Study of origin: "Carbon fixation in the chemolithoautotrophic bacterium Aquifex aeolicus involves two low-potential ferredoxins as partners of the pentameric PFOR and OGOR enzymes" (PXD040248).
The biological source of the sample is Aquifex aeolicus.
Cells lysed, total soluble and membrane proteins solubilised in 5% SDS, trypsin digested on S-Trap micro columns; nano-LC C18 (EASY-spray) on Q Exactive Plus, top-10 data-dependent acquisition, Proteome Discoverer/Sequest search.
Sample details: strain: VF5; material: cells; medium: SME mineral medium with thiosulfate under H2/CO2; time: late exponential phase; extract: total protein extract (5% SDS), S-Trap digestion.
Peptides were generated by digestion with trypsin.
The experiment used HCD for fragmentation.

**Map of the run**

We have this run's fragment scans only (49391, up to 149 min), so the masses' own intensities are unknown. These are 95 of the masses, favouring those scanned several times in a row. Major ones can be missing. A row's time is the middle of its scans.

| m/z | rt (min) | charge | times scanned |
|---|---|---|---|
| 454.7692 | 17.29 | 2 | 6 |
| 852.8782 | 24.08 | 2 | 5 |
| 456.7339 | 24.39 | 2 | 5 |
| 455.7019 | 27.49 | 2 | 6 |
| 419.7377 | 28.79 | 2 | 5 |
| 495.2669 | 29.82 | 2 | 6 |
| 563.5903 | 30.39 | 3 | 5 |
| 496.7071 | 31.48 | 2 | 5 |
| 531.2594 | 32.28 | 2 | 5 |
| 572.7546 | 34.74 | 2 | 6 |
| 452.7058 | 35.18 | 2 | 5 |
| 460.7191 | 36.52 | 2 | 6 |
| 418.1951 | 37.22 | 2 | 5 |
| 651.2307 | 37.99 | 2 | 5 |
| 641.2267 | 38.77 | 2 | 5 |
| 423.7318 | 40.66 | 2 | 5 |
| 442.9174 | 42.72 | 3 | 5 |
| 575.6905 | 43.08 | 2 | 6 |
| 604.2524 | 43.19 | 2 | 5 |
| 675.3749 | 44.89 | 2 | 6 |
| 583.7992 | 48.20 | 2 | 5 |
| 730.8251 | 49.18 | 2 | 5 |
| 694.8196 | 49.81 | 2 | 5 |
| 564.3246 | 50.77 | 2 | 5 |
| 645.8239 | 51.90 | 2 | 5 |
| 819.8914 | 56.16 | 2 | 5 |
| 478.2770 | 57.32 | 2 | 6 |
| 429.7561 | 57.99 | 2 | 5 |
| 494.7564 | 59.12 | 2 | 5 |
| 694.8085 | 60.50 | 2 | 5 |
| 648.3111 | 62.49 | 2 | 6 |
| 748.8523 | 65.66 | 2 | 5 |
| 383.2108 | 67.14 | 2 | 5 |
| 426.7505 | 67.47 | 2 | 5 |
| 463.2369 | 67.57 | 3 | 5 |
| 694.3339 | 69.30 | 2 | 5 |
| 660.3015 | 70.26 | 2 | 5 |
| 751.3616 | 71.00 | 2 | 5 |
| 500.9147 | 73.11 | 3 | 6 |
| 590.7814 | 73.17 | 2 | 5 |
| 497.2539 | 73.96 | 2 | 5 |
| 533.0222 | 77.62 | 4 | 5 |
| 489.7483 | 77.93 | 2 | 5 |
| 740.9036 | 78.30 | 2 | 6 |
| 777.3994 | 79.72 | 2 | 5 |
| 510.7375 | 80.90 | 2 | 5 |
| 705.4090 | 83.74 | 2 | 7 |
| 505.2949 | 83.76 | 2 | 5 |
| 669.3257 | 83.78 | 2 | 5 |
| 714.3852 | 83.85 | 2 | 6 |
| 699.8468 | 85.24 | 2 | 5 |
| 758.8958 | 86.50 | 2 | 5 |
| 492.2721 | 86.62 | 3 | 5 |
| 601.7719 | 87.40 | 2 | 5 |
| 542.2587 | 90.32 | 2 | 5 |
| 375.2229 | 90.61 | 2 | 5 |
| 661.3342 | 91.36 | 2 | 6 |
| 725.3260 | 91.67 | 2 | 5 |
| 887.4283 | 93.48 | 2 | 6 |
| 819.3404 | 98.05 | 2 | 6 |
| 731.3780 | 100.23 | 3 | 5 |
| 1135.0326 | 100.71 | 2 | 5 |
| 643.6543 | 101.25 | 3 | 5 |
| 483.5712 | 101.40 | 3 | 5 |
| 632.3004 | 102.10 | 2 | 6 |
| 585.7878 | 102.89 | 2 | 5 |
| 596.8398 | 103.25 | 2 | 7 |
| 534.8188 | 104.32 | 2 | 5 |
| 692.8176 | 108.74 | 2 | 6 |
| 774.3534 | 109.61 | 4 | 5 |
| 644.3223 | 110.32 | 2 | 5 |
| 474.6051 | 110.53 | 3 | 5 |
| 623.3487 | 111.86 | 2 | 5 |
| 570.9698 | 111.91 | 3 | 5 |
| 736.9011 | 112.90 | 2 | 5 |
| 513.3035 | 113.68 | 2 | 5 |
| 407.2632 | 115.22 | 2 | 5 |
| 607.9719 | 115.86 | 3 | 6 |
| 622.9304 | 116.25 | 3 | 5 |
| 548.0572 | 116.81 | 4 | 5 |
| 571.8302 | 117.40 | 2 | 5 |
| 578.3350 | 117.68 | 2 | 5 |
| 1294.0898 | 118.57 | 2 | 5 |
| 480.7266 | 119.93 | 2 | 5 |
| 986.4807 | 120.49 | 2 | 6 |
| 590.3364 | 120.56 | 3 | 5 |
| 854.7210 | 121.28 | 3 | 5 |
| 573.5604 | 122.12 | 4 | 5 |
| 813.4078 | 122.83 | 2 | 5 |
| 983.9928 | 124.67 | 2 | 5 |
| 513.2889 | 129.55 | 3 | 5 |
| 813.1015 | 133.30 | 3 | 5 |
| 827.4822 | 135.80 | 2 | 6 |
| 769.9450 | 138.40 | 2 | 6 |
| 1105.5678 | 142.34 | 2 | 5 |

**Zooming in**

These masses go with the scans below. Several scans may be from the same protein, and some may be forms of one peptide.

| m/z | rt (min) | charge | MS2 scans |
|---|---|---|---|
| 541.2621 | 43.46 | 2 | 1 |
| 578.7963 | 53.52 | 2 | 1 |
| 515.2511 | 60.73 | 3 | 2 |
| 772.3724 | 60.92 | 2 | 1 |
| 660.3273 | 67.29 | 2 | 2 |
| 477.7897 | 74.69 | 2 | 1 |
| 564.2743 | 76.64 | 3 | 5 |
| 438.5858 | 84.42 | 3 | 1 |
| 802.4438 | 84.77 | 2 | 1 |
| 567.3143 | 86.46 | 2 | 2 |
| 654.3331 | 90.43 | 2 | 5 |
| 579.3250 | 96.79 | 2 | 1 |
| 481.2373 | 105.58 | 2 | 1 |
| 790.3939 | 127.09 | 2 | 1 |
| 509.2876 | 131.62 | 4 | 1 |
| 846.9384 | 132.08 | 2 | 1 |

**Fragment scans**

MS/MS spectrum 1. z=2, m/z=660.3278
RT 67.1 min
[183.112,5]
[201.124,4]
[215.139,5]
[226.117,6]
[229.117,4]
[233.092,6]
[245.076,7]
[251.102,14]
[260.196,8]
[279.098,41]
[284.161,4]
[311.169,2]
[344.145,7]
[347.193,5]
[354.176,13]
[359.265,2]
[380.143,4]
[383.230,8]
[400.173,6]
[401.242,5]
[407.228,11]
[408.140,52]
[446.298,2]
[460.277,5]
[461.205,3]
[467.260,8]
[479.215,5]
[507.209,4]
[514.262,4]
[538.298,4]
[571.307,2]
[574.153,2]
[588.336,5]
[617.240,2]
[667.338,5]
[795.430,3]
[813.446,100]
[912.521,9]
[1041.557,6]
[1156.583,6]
Best candidate: YDEVPQQIAEK
How sure: secure, 99%
Alternatives: none
From: Elongation factor G (fusA, O66428)
Labelled peaks: 201.124 = internal EV-CO; 226.117 = internal PQ; 229.117 = internal EV; 245.076 = internal DE; 251.102 = a2; 279.098 = b2; 344.145 = internal DEV; 347.193 = y3; 354.176 = internal PQQ; 380.143 = a3; 407.228 = y7++; 408.140 = b3; 460.277 = y4; 467.260 = internal PQQI; 479.215 = a4; 507.209 = b4; 538.298 = internal PQQIA; 571.307 = y5-NH3; 588.336 = y5; 667.338 = internal PQQIAE; 795.430 = y7-H2O; 813.446 = y7; 912.521 = y8; 1041.557 = y9; 1156.583 = y10

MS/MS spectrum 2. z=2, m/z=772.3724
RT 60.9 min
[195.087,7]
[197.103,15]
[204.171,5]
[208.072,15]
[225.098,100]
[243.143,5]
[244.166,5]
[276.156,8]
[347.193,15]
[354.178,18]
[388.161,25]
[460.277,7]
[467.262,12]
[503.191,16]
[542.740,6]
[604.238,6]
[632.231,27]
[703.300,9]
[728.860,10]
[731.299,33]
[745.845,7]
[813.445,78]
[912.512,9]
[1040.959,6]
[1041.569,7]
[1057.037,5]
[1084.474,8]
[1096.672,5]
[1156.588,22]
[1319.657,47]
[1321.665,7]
Against scan 1, this peptide measures about 224.09 Da heavier. The peaks in common include scan 1's y3, y4, y7, y8, y9 and y10. Moved by the same mass: that scan's b2 to 503.191 (b4 here), b3 to 632.231 (b5 here), b4 to 731.299 (b6 here).
Best candidate: SHYDEVPQQIAEK
How sure: secure, 99%
Alternatives: none
From: Elongation factor G (fusA, O66428)
Labelled peaks: 197.103 = a2; 225.098 = b2; 276.156 = y2; 347.193 = y3; 354.178 = internal PQQ; 388.161 = b3; 460.277 = y4; 467.262 = internal PQQI; 503.191 = b4; 542.740 = b9++; 604.238 = a5; 632.231 = b5; 728.860 = y12++; 731.299 = b6; 813.445 = y7; 912.512 = y8; 1041.569 = y9; 1084.474 = b9; 1156.588 = y10; 1319.657 = y11

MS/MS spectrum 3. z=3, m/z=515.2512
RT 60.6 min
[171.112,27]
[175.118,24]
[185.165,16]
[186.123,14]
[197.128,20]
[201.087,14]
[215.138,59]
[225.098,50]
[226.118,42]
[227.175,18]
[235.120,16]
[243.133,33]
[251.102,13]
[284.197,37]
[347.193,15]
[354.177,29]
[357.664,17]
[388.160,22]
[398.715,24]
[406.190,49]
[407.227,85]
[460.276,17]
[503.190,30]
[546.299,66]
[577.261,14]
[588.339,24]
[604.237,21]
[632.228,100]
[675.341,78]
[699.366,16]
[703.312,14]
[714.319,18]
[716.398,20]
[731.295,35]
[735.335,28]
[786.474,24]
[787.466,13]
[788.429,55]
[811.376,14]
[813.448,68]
Same neutral mass as scan 2, in a different charge state and at about the same time. The peaks in common include that scan's b2, b3, b4, b5, b6, y3, y4 and y7.
Best candidate: SHYDEVPQQIAEK
How sure: secure, 99%
Alternatives: none
From: Elongation factor G (fusA, O66428)
Labelled peaks: 225.098 = b2; 347.193 = y3; 354.177 = internal PQQ; 388.160 = b3; 398.715 = y7-NH3++; 407.227 = y7++; 460.276 = y4; 503.190 = b4; 588.339 = y5; 604.237 = a5; 632.228 = b5; 699.366 = y6-NH3; 716.398 = y6; 731.295 = b6; 813.448 = y7

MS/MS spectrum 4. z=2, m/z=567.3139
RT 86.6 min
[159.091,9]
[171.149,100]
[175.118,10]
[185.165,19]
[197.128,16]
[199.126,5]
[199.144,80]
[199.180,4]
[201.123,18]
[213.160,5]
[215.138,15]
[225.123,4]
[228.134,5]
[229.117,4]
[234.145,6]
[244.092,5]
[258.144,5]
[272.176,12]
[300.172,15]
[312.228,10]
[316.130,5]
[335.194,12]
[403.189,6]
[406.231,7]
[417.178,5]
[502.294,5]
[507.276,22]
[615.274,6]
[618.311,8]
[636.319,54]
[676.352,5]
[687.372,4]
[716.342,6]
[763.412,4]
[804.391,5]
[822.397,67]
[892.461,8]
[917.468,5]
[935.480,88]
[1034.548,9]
Best candidate: VVLWETATSK
How sure: secure, 99%
Alternatives: none
From: 6-carboxy-5,6,7,8-tetrahydropterin synthase (queD, O66626)
Labelled peaks: 159.091 = imm. W; 171.149 = a2; 185.165 = internal VL-CO; 199.144 = b2; 213.160 = internal VL; 234.145 = y2; 272.176 = internal LW-CO; 300.172 = internal LW; 312.228 = b3; 316.130 = internal WE; 335.194 = y3; 403.189 = y7-NH3++; 406.231 = y4; 417.178 = internal WET; 507.276 = y5; 618.311 = y6-H2O; 636.319 = y6; 804.391 = y7-H2O; 822.397 = y7; 917.468 = y8-H2O; 935.480 = y8; 1034.548 = y9

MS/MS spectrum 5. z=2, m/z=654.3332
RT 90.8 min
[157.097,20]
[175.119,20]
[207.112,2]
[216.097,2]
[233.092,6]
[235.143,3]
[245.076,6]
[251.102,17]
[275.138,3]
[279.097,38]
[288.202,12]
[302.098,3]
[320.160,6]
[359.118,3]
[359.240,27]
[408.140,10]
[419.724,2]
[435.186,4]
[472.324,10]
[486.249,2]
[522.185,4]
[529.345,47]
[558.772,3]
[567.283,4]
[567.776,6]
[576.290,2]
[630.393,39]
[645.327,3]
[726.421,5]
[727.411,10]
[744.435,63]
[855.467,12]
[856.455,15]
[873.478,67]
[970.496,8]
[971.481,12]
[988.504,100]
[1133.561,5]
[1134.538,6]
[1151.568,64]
Best candidate: YVGDVIGDLNSR
How sure: favoured, 75%
Alternatives: YGVDVIGDLNSR [outside chance, 5%]
The peaks leave doubt about the order of one residue pair.
From: Elongation factor G (fusA, O66428), if the peptide is right
Labelled peaks (top candidate): 175.119 = y1; 235.143 = a2; 320.160 = b3; 435.186 = b4; 645.327 = precursor-H2O++; 855.467 = y8-H2O; 856.455 = y8-NH3; 873.478 = y8; 970.496 = y9-H2O; 971.481 = y9-NH3; 988.504 = y9

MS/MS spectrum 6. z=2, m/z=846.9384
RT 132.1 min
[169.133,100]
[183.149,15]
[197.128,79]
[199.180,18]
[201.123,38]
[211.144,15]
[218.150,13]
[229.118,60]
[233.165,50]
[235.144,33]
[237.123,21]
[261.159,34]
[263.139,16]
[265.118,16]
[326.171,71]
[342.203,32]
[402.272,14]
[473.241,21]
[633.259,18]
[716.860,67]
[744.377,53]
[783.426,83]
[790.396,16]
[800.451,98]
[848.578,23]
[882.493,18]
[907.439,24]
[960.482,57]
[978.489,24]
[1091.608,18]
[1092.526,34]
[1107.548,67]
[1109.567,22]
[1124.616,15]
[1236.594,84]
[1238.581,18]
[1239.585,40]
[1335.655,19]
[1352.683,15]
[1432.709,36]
Best candidate: IFPVEFC(+57.02)PTAEALAK
How sure: secure, 99%
Alternatives: none
From: 6-carboxy-5,6,7,8-tetrahydropterin synthase (queD, O66626)
Labelled peaks: 169.133 = internal PV-CO; 197.128 = internal PV; 201.123 = y2-NH3; 218.150 = y2; 233.165 = a2; 261.159 = b2; 326.171 = internal PVE; 402.272 = y4; 473.241 = internal FPVE; 716.860 = y13++; 783.426 = y8-NH3; 790.396 = y14++; 800.451 = y8; 960.482 = y9; 1107.548 = y10; 1236.594 = y11; 1335.655 = y12; 1432.709 = y13
Probable co-eluting peptide: EVLLFNAYPEEELK [z=2] - 229.118 = b2; 342.203 = b3; 744.377 = y6; 907.439 = y7; 1092.526 = y9; 1239.585 = y10

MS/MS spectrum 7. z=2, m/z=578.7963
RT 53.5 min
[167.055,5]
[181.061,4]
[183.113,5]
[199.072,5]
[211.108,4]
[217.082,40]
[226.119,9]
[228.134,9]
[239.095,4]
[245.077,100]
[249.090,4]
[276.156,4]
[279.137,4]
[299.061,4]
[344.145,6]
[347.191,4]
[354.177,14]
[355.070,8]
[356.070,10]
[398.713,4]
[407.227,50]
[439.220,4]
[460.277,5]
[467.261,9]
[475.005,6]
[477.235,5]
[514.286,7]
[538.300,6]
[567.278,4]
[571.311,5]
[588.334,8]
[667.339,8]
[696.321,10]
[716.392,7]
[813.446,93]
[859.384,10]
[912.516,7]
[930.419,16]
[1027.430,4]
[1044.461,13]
Against scan 1, this peptide measures about 163.06 Da lighter. The peaks in common include that scan's y3, y4, y5, y7, y7++ and y8. Shifted by that mass: that scan's b3 to 245.077 (b2 here), b4 to 344.145 (b3 here).
Best candidate: DEVPQQIAEK
How sure: secure, 99%
Alternatives: none
From: Elongation factor G (fusA, O66428)
Labelled peaks: 217.082 = a2; 226.119 = internal PQ; 245.077 = b2; 276.156 = y2; 344.145 = b3; 347.191 = y3; 354.177 = internal PQQ; 398.713 = y7-NH3++; 407.227 = y7++; 460.277 = y4; 467.261 = internal PQQI; 538.300 = internal PQQIA; 571.311 = y5-NH3; 588.334 = y5; 667.339 = internal PQQIAE; 716.392 = y6; 813.446 = y7; 912.516 = y8

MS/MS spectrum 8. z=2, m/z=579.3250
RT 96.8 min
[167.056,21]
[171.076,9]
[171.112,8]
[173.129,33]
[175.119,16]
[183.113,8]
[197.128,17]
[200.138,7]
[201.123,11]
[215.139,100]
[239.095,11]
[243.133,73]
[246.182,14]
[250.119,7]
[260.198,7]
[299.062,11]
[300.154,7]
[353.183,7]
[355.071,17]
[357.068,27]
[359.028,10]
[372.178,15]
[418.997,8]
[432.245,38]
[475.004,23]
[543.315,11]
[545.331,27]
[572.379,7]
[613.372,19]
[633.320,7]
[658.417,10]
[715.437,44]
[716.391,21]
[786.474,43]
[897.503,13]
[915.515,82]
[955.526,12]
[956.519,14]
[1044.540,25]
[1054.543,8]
Best candidate: LEEAGLLGEVK
How sure: secure, 99%
Alternatives: none
From: 6-carboxy-5,6,7,8-tetrahydropterin synthase (queD, O66626)
Labelled peaks: 171.112 = internal GL; 215.139 = a2; 243.133 = b2; 246.182 = y2; 300.154 = internal LGE; 372.178 = b3; 432.245 = y4; 545.331 = y5; 658.417 = y6; 715.437 = y7; 786.474 = y8; 897.503 = y9-H2O; 915.515 = y9

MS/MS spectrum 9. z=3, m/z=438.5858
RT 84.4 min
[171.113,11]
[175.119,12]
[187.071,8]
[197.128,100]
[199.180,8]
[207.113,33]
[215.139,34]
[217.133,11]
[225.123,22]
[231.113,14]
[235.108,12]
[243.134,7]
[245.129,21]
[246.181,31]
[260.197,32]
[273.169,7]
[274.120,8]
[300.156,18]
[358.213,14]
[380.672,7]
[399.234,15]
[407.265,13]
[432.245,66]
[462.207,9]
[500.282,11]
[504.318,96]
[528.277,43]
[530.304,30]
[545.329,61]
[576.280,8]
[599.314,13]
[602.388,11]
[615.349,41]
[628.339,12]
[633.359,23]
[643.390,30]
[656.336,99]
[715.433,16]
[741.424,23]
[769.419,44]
Compared with scan 8, this peptide measures about 156.10 Da heavier. Shared peaks include scan 8's y2, y4, y5 and y7. Shifted by that mass: that scan's b2 to 399.234 (b3 here), b3 to 528.277 (b4 here).
Best candidate: RLEEAGLLGEVK
How sure: secure, 99%
Alternatives: none
From: 6-carboxy-5,6,7,8-tetrahydropterin synthase (queD, O66626)
Labelled peaks: 246.181 = y2; 273.169 = y5++; 300.156 = internal LGE; 399.234 = b3; 432.245 = y4; 500.282 = a4; 528.277 = b4; 545.329 = y5; 599.314 = b5; 628.339 = a6; 656.336 = b6; 715.433 = y7; 741.424 = a7; 769.419 = b7

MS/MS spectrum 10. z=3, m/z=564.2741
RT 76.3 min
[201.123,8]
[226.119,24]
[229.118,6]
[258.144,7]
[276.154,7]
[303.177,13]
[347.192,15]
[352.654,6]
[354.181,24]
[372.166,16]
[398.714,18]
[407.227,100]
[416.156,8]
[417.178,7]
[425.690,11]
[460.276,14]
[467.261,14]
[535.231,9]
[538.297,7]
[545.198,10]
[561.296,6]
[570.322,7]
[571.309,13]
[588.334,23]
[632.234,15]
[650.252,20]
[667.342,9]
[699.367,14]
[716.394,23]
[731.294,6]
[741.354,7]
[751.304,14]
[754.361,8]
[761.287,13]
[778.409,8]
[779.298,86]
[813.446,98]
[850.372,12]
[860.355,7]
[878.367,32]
Against scan 3, the neutral mass is about 147.07 Da heavier. The peaks in common include that scan's y3, y4, y5, y6, y7 and y7++. Shifted by that mass: scan 3's b2 to 372.166 (b3 here), b3 to 535.231 (b4 here), b4 to 650.252 (b5 here), b5 to 779.298 (b6 here), b6 to 878.367 (b7 here).
Best candidate: FSHYDEVPQQIAEK
How sure: secure, 99%
Alternatives: none
From: Elongation factor G (fusA, O66428)
Labelled peaks: 201.123 = internal EV-CO; 226.119 = internal PQ; 229.118 = internal EV; 258.144 = y2-H2O; 276.154 = y2; 347.192 = y3; 372.166 = b3; 398.714 = y7-NH3++; 407.227 = y7++; 416.156 = internal HYD; 460.276 = y4; 467.261 = internal PQQI; 535.231 = b4; 538.297 = internal PQQIA; 545.198 = internal HYDE; 570.322 = y5-H2O; 571.309 = y5-NH3; 588.334 = y5; 650.252 = b5; 667.342 = internal PQQIAE; 699.367 = y6-NH3; 716.394 = y6; 751.304 = a6; 761.287 = b6-H2O; 779.298 = b6; 813.446 = y7; 850.372 = a7; 860.355 = b7-H2O; 878.367 = b7

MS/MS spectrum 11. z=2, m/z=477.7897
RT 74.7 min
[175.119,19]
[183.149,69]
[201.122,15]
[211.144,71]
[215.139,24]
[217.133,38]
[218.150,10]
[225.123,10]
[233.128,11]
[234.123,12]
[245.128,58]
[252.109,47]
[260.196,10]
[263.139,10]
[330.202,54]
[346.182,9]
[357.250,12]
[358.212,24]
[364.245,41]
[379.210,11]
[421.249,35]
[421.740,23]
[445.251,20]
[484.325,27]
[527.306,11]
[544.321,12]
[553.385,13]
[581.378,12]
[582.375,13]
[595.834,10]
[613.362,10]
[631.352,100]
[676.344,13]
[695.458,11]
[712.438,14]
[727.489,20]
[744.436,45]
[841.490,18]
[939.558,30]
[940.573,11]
Best candidate: LPISVVGNR
How sure: secure, 99%
Alternatives: none
From: Uncharacterized protein (aq_367, O66691)
Labelled peaks: 175.119 = y1; 183.149 = a2; 211.144 = b2; 346.182 = y3; 421.249 = y8++; 445.251 = y4; 544.321 = y5; 631.352 = y6; 744.436 = y7; 841.490 = y8

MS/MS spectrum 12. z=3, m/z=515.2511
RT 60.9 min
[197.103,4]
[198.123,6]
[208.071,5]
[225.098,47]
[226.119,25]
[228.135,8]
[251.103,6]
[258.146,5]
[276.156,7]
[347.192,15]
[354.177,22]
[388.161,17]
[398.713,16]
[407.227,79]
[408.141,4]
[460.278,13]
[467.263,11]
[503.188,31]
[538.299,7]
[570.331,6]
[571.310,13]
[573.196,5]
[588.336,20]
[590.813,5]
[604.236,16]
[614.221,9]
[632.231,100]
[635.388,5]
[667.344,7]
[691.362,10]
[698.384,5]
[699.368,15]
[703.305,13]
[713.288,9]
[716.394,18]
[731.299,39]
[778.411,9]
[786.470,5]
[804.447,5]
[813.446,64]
The same precursor as scan 3 and at about the same time. Recurring here: scan 3's b5, b6, y3, y4, y5, y6, y7 and y7++.
Best candidate: SHYDEVPQQIAEK
How sure: secure, 99%
Alternatives: none
From: Elongation factor G (fusA, O66428)
Labelled peaks: 197.103 = a2; 198.123 = internal PQ-CO; 225.098 = b2; 226.119 = internal PQ; 258.146 = y2-H2O; 276.156 = y2; 347.192 = y3; 354.177 = internal PQQ; 388.161 = b3; 398.713 = y7-NH3++; 407.227 = y7++; 408.141 = internal YDE; 460.278 = y4; 467.263 = internal PQQI; 503.188 = b4; 538.299 = internal PQQIA; 571.310 = y5-NH3; 588.336 = y5; 604.236 = a5; 614.221 = b5-H2O; 632.231 = b5; 667.344 = internal PQQIAE; 698.384 = y6-H2O; 699.368 = y6-NH3; 703.305 = a6; 713.288 = b6-H2O; 716.394 = y6; 731.299 = b6; 813.446 = y7

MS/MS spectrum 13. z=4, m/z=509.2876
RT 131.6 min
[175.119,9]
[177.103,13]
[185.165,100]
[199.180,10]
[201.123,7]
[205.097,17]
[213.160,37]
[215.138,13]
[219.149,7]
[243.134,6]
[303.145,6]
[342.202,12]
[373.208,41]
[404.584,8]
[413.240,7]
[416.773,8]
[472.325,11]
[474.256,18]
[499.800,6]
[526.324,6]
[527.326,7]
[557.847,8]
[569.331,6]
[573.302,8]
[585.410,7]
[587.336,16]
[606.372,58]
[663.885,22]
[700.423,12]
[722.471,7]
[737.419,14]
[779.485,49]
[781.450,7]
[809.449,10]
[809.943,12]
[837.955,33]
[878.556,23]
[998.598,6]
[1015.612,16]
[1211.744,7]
Best candidate: IVFGGSFDPVHVGHIILAR
How sure: secure, 99%
Alternatives: none
From: Probable nicotinate-nucleotide adenylyltransferase (nadD, O66452)
Labelled peaks: 175.119 = y1; 177.103 = internal FG-CO; 185.165 = a2; 205.097 = internal FG; 213.160 = b2; 404.584 = y11+++; 472.325 = y4; 499.800 = y9-NH3++; 557.847 = y10++; 585.410 = y5; 606.372 = y11++; 663.885 = y12++; 722.471 = y6; 737.419 = y13++; 779.485 = y7; 809.449 = y15++; 837.955 = y16++; 878.556 = y8; 998.598 = y9-NH3; 1015.612 = y9; 1211.744 = y11
Probable co-eluting peptide: LVEIAPSLILTPEK [z=3] - 342.202 = b3; 373.208 = y3; 474.256 = y4; 526.324 = b5; 587.336 = y5; 700.423 = y6

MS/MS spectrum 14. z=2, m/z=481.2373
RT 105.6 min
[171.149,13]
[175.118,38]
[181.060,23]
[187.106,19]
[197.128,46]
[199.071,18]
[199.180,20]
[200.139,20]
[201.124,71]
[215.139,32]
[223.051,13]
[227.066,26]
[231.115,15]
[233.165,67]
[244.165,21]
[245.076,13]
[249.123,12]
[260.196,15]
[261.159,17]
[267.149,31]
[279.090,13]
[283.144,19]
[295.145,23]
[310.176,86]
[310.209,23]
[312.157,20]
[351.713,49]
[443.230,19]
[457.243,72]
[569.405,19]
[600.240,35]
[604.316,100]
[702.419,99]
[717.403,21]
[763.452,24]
Best candidate: EDIFFYK
How sure: probable, 95%
Alternatives: none
From: Probable nicotinate-nucleotide adenylyltransferase (nadD, O66452)
Labelled peaks: 227.066 = b2-H2O; 245.076 = b2; 310.176 = y2; 457.243 = y3; 604.316 = y4; 717.403 = y5

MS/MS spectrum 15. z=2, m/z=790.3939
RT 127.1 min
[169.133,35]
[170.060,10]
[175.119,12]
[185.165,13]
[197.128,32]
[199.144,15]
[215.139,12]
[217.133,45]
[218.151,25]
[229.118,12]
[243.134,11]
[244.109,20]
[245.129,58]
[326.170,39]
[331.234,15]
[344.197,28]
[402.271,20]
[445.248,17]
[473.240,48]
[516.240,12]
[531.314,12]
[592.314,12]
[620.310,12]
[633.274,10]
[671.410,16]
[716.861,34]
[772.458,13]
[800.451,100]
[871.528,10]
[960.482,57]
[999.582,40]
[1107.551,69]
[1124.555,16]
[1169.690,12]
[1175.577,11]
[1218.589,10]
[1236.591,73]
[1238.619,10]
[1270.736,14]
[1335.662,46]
Relative to scan 6, this peptide measures about 113.09 Da lighter. Shared peaks include that scan's y2, y4, y8, y9, y10, y11, y12 and y13++.
Best candidate: FPVEFC(+57.02)PTAEALAK
How sure: secure, 99%
Alternatives: none
From: 6-carboxy-5,6,7,8-tetrahydropterin synthase (queD, O66626)
Labelled peaks: 169.133 = internal PV-CO; 197.128 = internal PV; 217.133 = a2; 218.151 = y2; 229.118 = internal VE; 245.129 = b2; 326.170 = internal PVE; 331.234 = y3; 344.197 = b3; 402.271 = y4; 445.248 = a4; 473.240 = b4; 531.314 = y5; 592.314 = a5; 620.310 = b5; 633.274 = internal PVEFC(+57.02); 716.861 = y13++; 800.451 = y8; 960.482 = y9; 1107.551 = y10; 1218.589 = y11-H2O; 1236.591 = y11; 1335.662 = y12

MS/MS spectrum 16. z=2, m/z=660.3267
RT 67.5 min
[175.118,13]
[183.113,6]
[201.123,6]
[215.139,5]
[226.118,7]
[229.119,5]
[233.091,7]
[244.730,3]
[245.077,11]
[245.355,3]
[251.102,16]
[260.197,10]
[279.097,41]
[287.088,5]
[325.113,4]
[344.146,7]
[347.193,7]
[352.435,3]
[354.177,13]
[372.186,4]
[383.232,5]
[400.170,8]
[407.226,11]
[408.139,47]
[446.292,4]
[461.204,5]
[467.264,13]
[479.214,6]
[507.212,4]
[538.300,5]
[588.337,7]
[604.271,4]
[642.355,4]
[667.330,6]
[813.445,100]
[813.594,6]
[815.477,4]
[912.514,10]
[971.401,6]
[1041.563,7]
Same precursor as scan 1 and at about the same time. Recurring here: scan 1's b3, b4, y3, y5, y7, y7++, y8 and y9.
Best candidate: YDEVPQQIAEK
How sure: secure, 99%
Alternatives: none
From: Elongation factor G (fusA, O66428)
Labelled peaks: 201.123 = internal EV-CO; 226.118 = internal PQ; 229.119 = internal EV; 245.077 = internal DE; 251.102 = a2; 279.097 = b2; 344.146 = internal DEV; 347.193 = y3; 354.177 = internal PQQ; 407.226 = y7++; 408.139 = b3; 467.264 = internal PQQI; 479.214 = a4; 507.212 = b4; 538.300 = internal PQQIA; 588.337 = y5; 813.445 = y7; 912.514 = y8; 1041.563 = y9

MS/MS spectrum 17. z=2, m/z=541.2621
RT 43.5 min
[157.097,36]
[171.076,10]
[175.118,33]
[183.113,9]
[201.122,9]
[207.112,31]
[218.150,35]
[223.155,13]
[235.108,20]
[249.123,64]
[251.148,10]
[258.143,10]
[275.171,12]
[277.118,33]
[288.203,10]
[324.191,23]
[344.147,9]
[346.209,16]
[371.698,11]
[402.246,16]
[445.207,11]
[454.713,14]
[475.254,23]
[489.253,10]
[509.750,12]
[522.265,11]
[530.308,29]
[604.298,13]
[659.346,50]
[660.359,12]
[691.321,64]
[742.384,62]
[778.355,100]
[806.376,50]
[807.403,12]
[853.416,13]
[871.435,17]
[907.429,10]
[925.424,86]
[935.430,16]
Best candidate: GVFSSEEAQK
How sure: secure, 99%
Alternatives: none
From: Glutamate ammonia ligase adenylyl-transferase (glnE, O67651)
Labelled peaks: 157.097 = b2; 258.143 = y2-NH3; 275.171 = y2; 346.209 = y3; 475.254 = y4; 604.298 = y5; 691.321 = y6; 778.355 = y7; 907.429 = y8-H2O; 925.424 = y8
Probable co-eluting peptide: FEM(+15.99)EQNLR [z=2] - 175.118 = y1; 277.118 = b2; 288.203 = y2; 402.246 = y3; 530.308 = y4; 659.346 = y5; 806.376 = y6

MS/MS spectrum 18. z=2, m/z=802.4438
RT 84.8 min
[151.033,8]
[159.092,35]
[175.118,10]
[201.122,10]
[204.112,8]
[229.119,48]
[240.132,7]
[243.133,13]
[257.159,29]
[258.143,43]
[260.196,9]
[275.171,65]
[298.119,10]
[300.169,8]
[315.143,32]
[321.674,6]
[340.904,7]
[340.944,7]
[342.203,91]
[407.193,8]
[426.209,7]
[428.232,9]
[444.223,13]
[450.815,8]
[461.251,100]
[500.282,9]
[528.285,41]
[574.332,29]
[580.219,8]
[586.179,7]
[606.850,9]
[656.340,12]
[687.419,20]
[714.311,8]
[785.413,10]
Best candidate: unknown

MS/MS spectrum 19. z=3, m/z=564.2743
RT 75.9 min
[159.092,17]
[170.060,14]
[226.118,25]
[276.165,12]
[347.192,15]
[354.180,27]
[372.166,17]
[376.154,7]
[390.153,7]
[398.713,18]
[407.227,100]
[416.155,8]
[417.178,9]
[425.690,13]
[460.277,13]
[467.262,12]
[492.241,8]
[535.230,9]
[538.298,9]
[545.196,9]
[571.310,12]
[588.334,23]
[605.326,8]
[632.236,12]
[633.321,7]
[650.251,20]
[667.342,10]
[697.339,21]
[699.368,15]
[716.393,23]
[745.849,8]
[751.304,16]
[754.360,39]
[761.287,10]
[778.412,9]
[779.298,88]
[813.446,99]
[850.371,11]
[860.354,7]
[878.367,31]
The same precursor as scan 10 and at about the same time. The peaks in common include that scan's b6, b7, y3, y4, y5, y6, y7 and y7++.
Best candidate: FSHYDEVPQQIAEK
How sure: secure, 99%
Alternatives: none
From: Elongation factor G (fusA, O66428)
Labelled peaks: 226.118 = internal PQ; 347.192 = y3; 372.166 = b3; 390.153 = b6++; 398.713 = y7-NH3++; 407.227 = y7++; 416.155 = internal HYD; 460.277 = y4; 467.262 = internal PQQI; 535.230 = b4; 538.298 = internal PQQIA; 545.196 = internal HYDE; 571.310 = y5-NH3; 588.334 = y5; 650.251 = b5; 667.342 = internal PQQIAE; 699.368 = y6-NH3; 716.393 = y6; 751.304 = a6; 761.287 = b6-H2O; 779.298 = b6; 813.446 = y7; 850.371 = a7; 860.354 = b7-H2O; 878.367 = b7

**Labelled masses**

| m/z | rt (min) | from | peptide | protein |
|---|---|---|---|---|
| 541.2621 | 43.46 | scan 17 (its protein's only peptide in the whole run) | GVFSSEEAQK | glnE (rests on one peptide) |
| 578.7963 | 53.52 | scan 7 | DEVPQQIAEK | fusA |
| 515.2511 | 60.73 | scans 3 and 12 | SHYDEVPQQIAEK | fusA |
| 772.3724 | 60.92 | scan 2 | SHYDEVPQQIAEK | fusA |
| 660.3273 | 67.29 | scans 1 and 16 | YDEVPQQIAEK | fusA |
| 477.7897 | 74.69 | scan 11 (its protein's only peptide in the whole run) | LPISVVGNR | Uncharacterized protein (O66691) (rests on one peptide) |
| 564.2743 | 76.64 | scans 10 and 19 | FSHYDEVPQQIAEK | fusA |
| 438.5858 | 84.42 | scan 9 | RLEEAGLLGEVK | queD |
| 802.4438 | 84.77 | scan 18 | no label | - |
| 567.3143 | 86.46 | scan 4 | VVLWETATSK | queD |
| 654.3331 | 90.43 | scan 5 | YVGDVIGDLNSR (uncertain) | fusA, if the peptide is right |
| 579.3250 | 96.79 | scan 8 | LEEAGLLGEVK | queD |
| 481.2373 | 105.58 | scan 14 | EDIFFYK | nadD |
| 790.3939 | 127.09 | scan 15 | FPVEFC(+57.02)PTAEALAK | queD |
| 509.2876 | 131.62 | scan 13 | IVFGGSFDPVHVGHIILAR | nadD |
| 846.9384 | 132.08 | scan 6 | IFPVEFC(+57.02)PTAEALAK | queD |

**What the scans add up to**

- Scans 1, 2, 3, 7, 10, 12, 16 and 19: 4 peptides of Elongation factor G (fusA, O66428). These scans cover residues 675-688 of its 699 residues. Scan 5 may belong here too.
- Scans 4, 6, 8, 9 and 15: 5 peptides of 6-carboxy-5,6,7,8-tetrahydropterin synthase (queD, O66626). These scans cover residues 109-123, 132-143 and 147-156 of its 162 residues.
- Scans 13 and 14: 2 peptides of Probable nicotinate-nucleotide adenylyltransferase (nadD, O66452). These scans cover residues 3-21 and 152-158 of its 168 residues.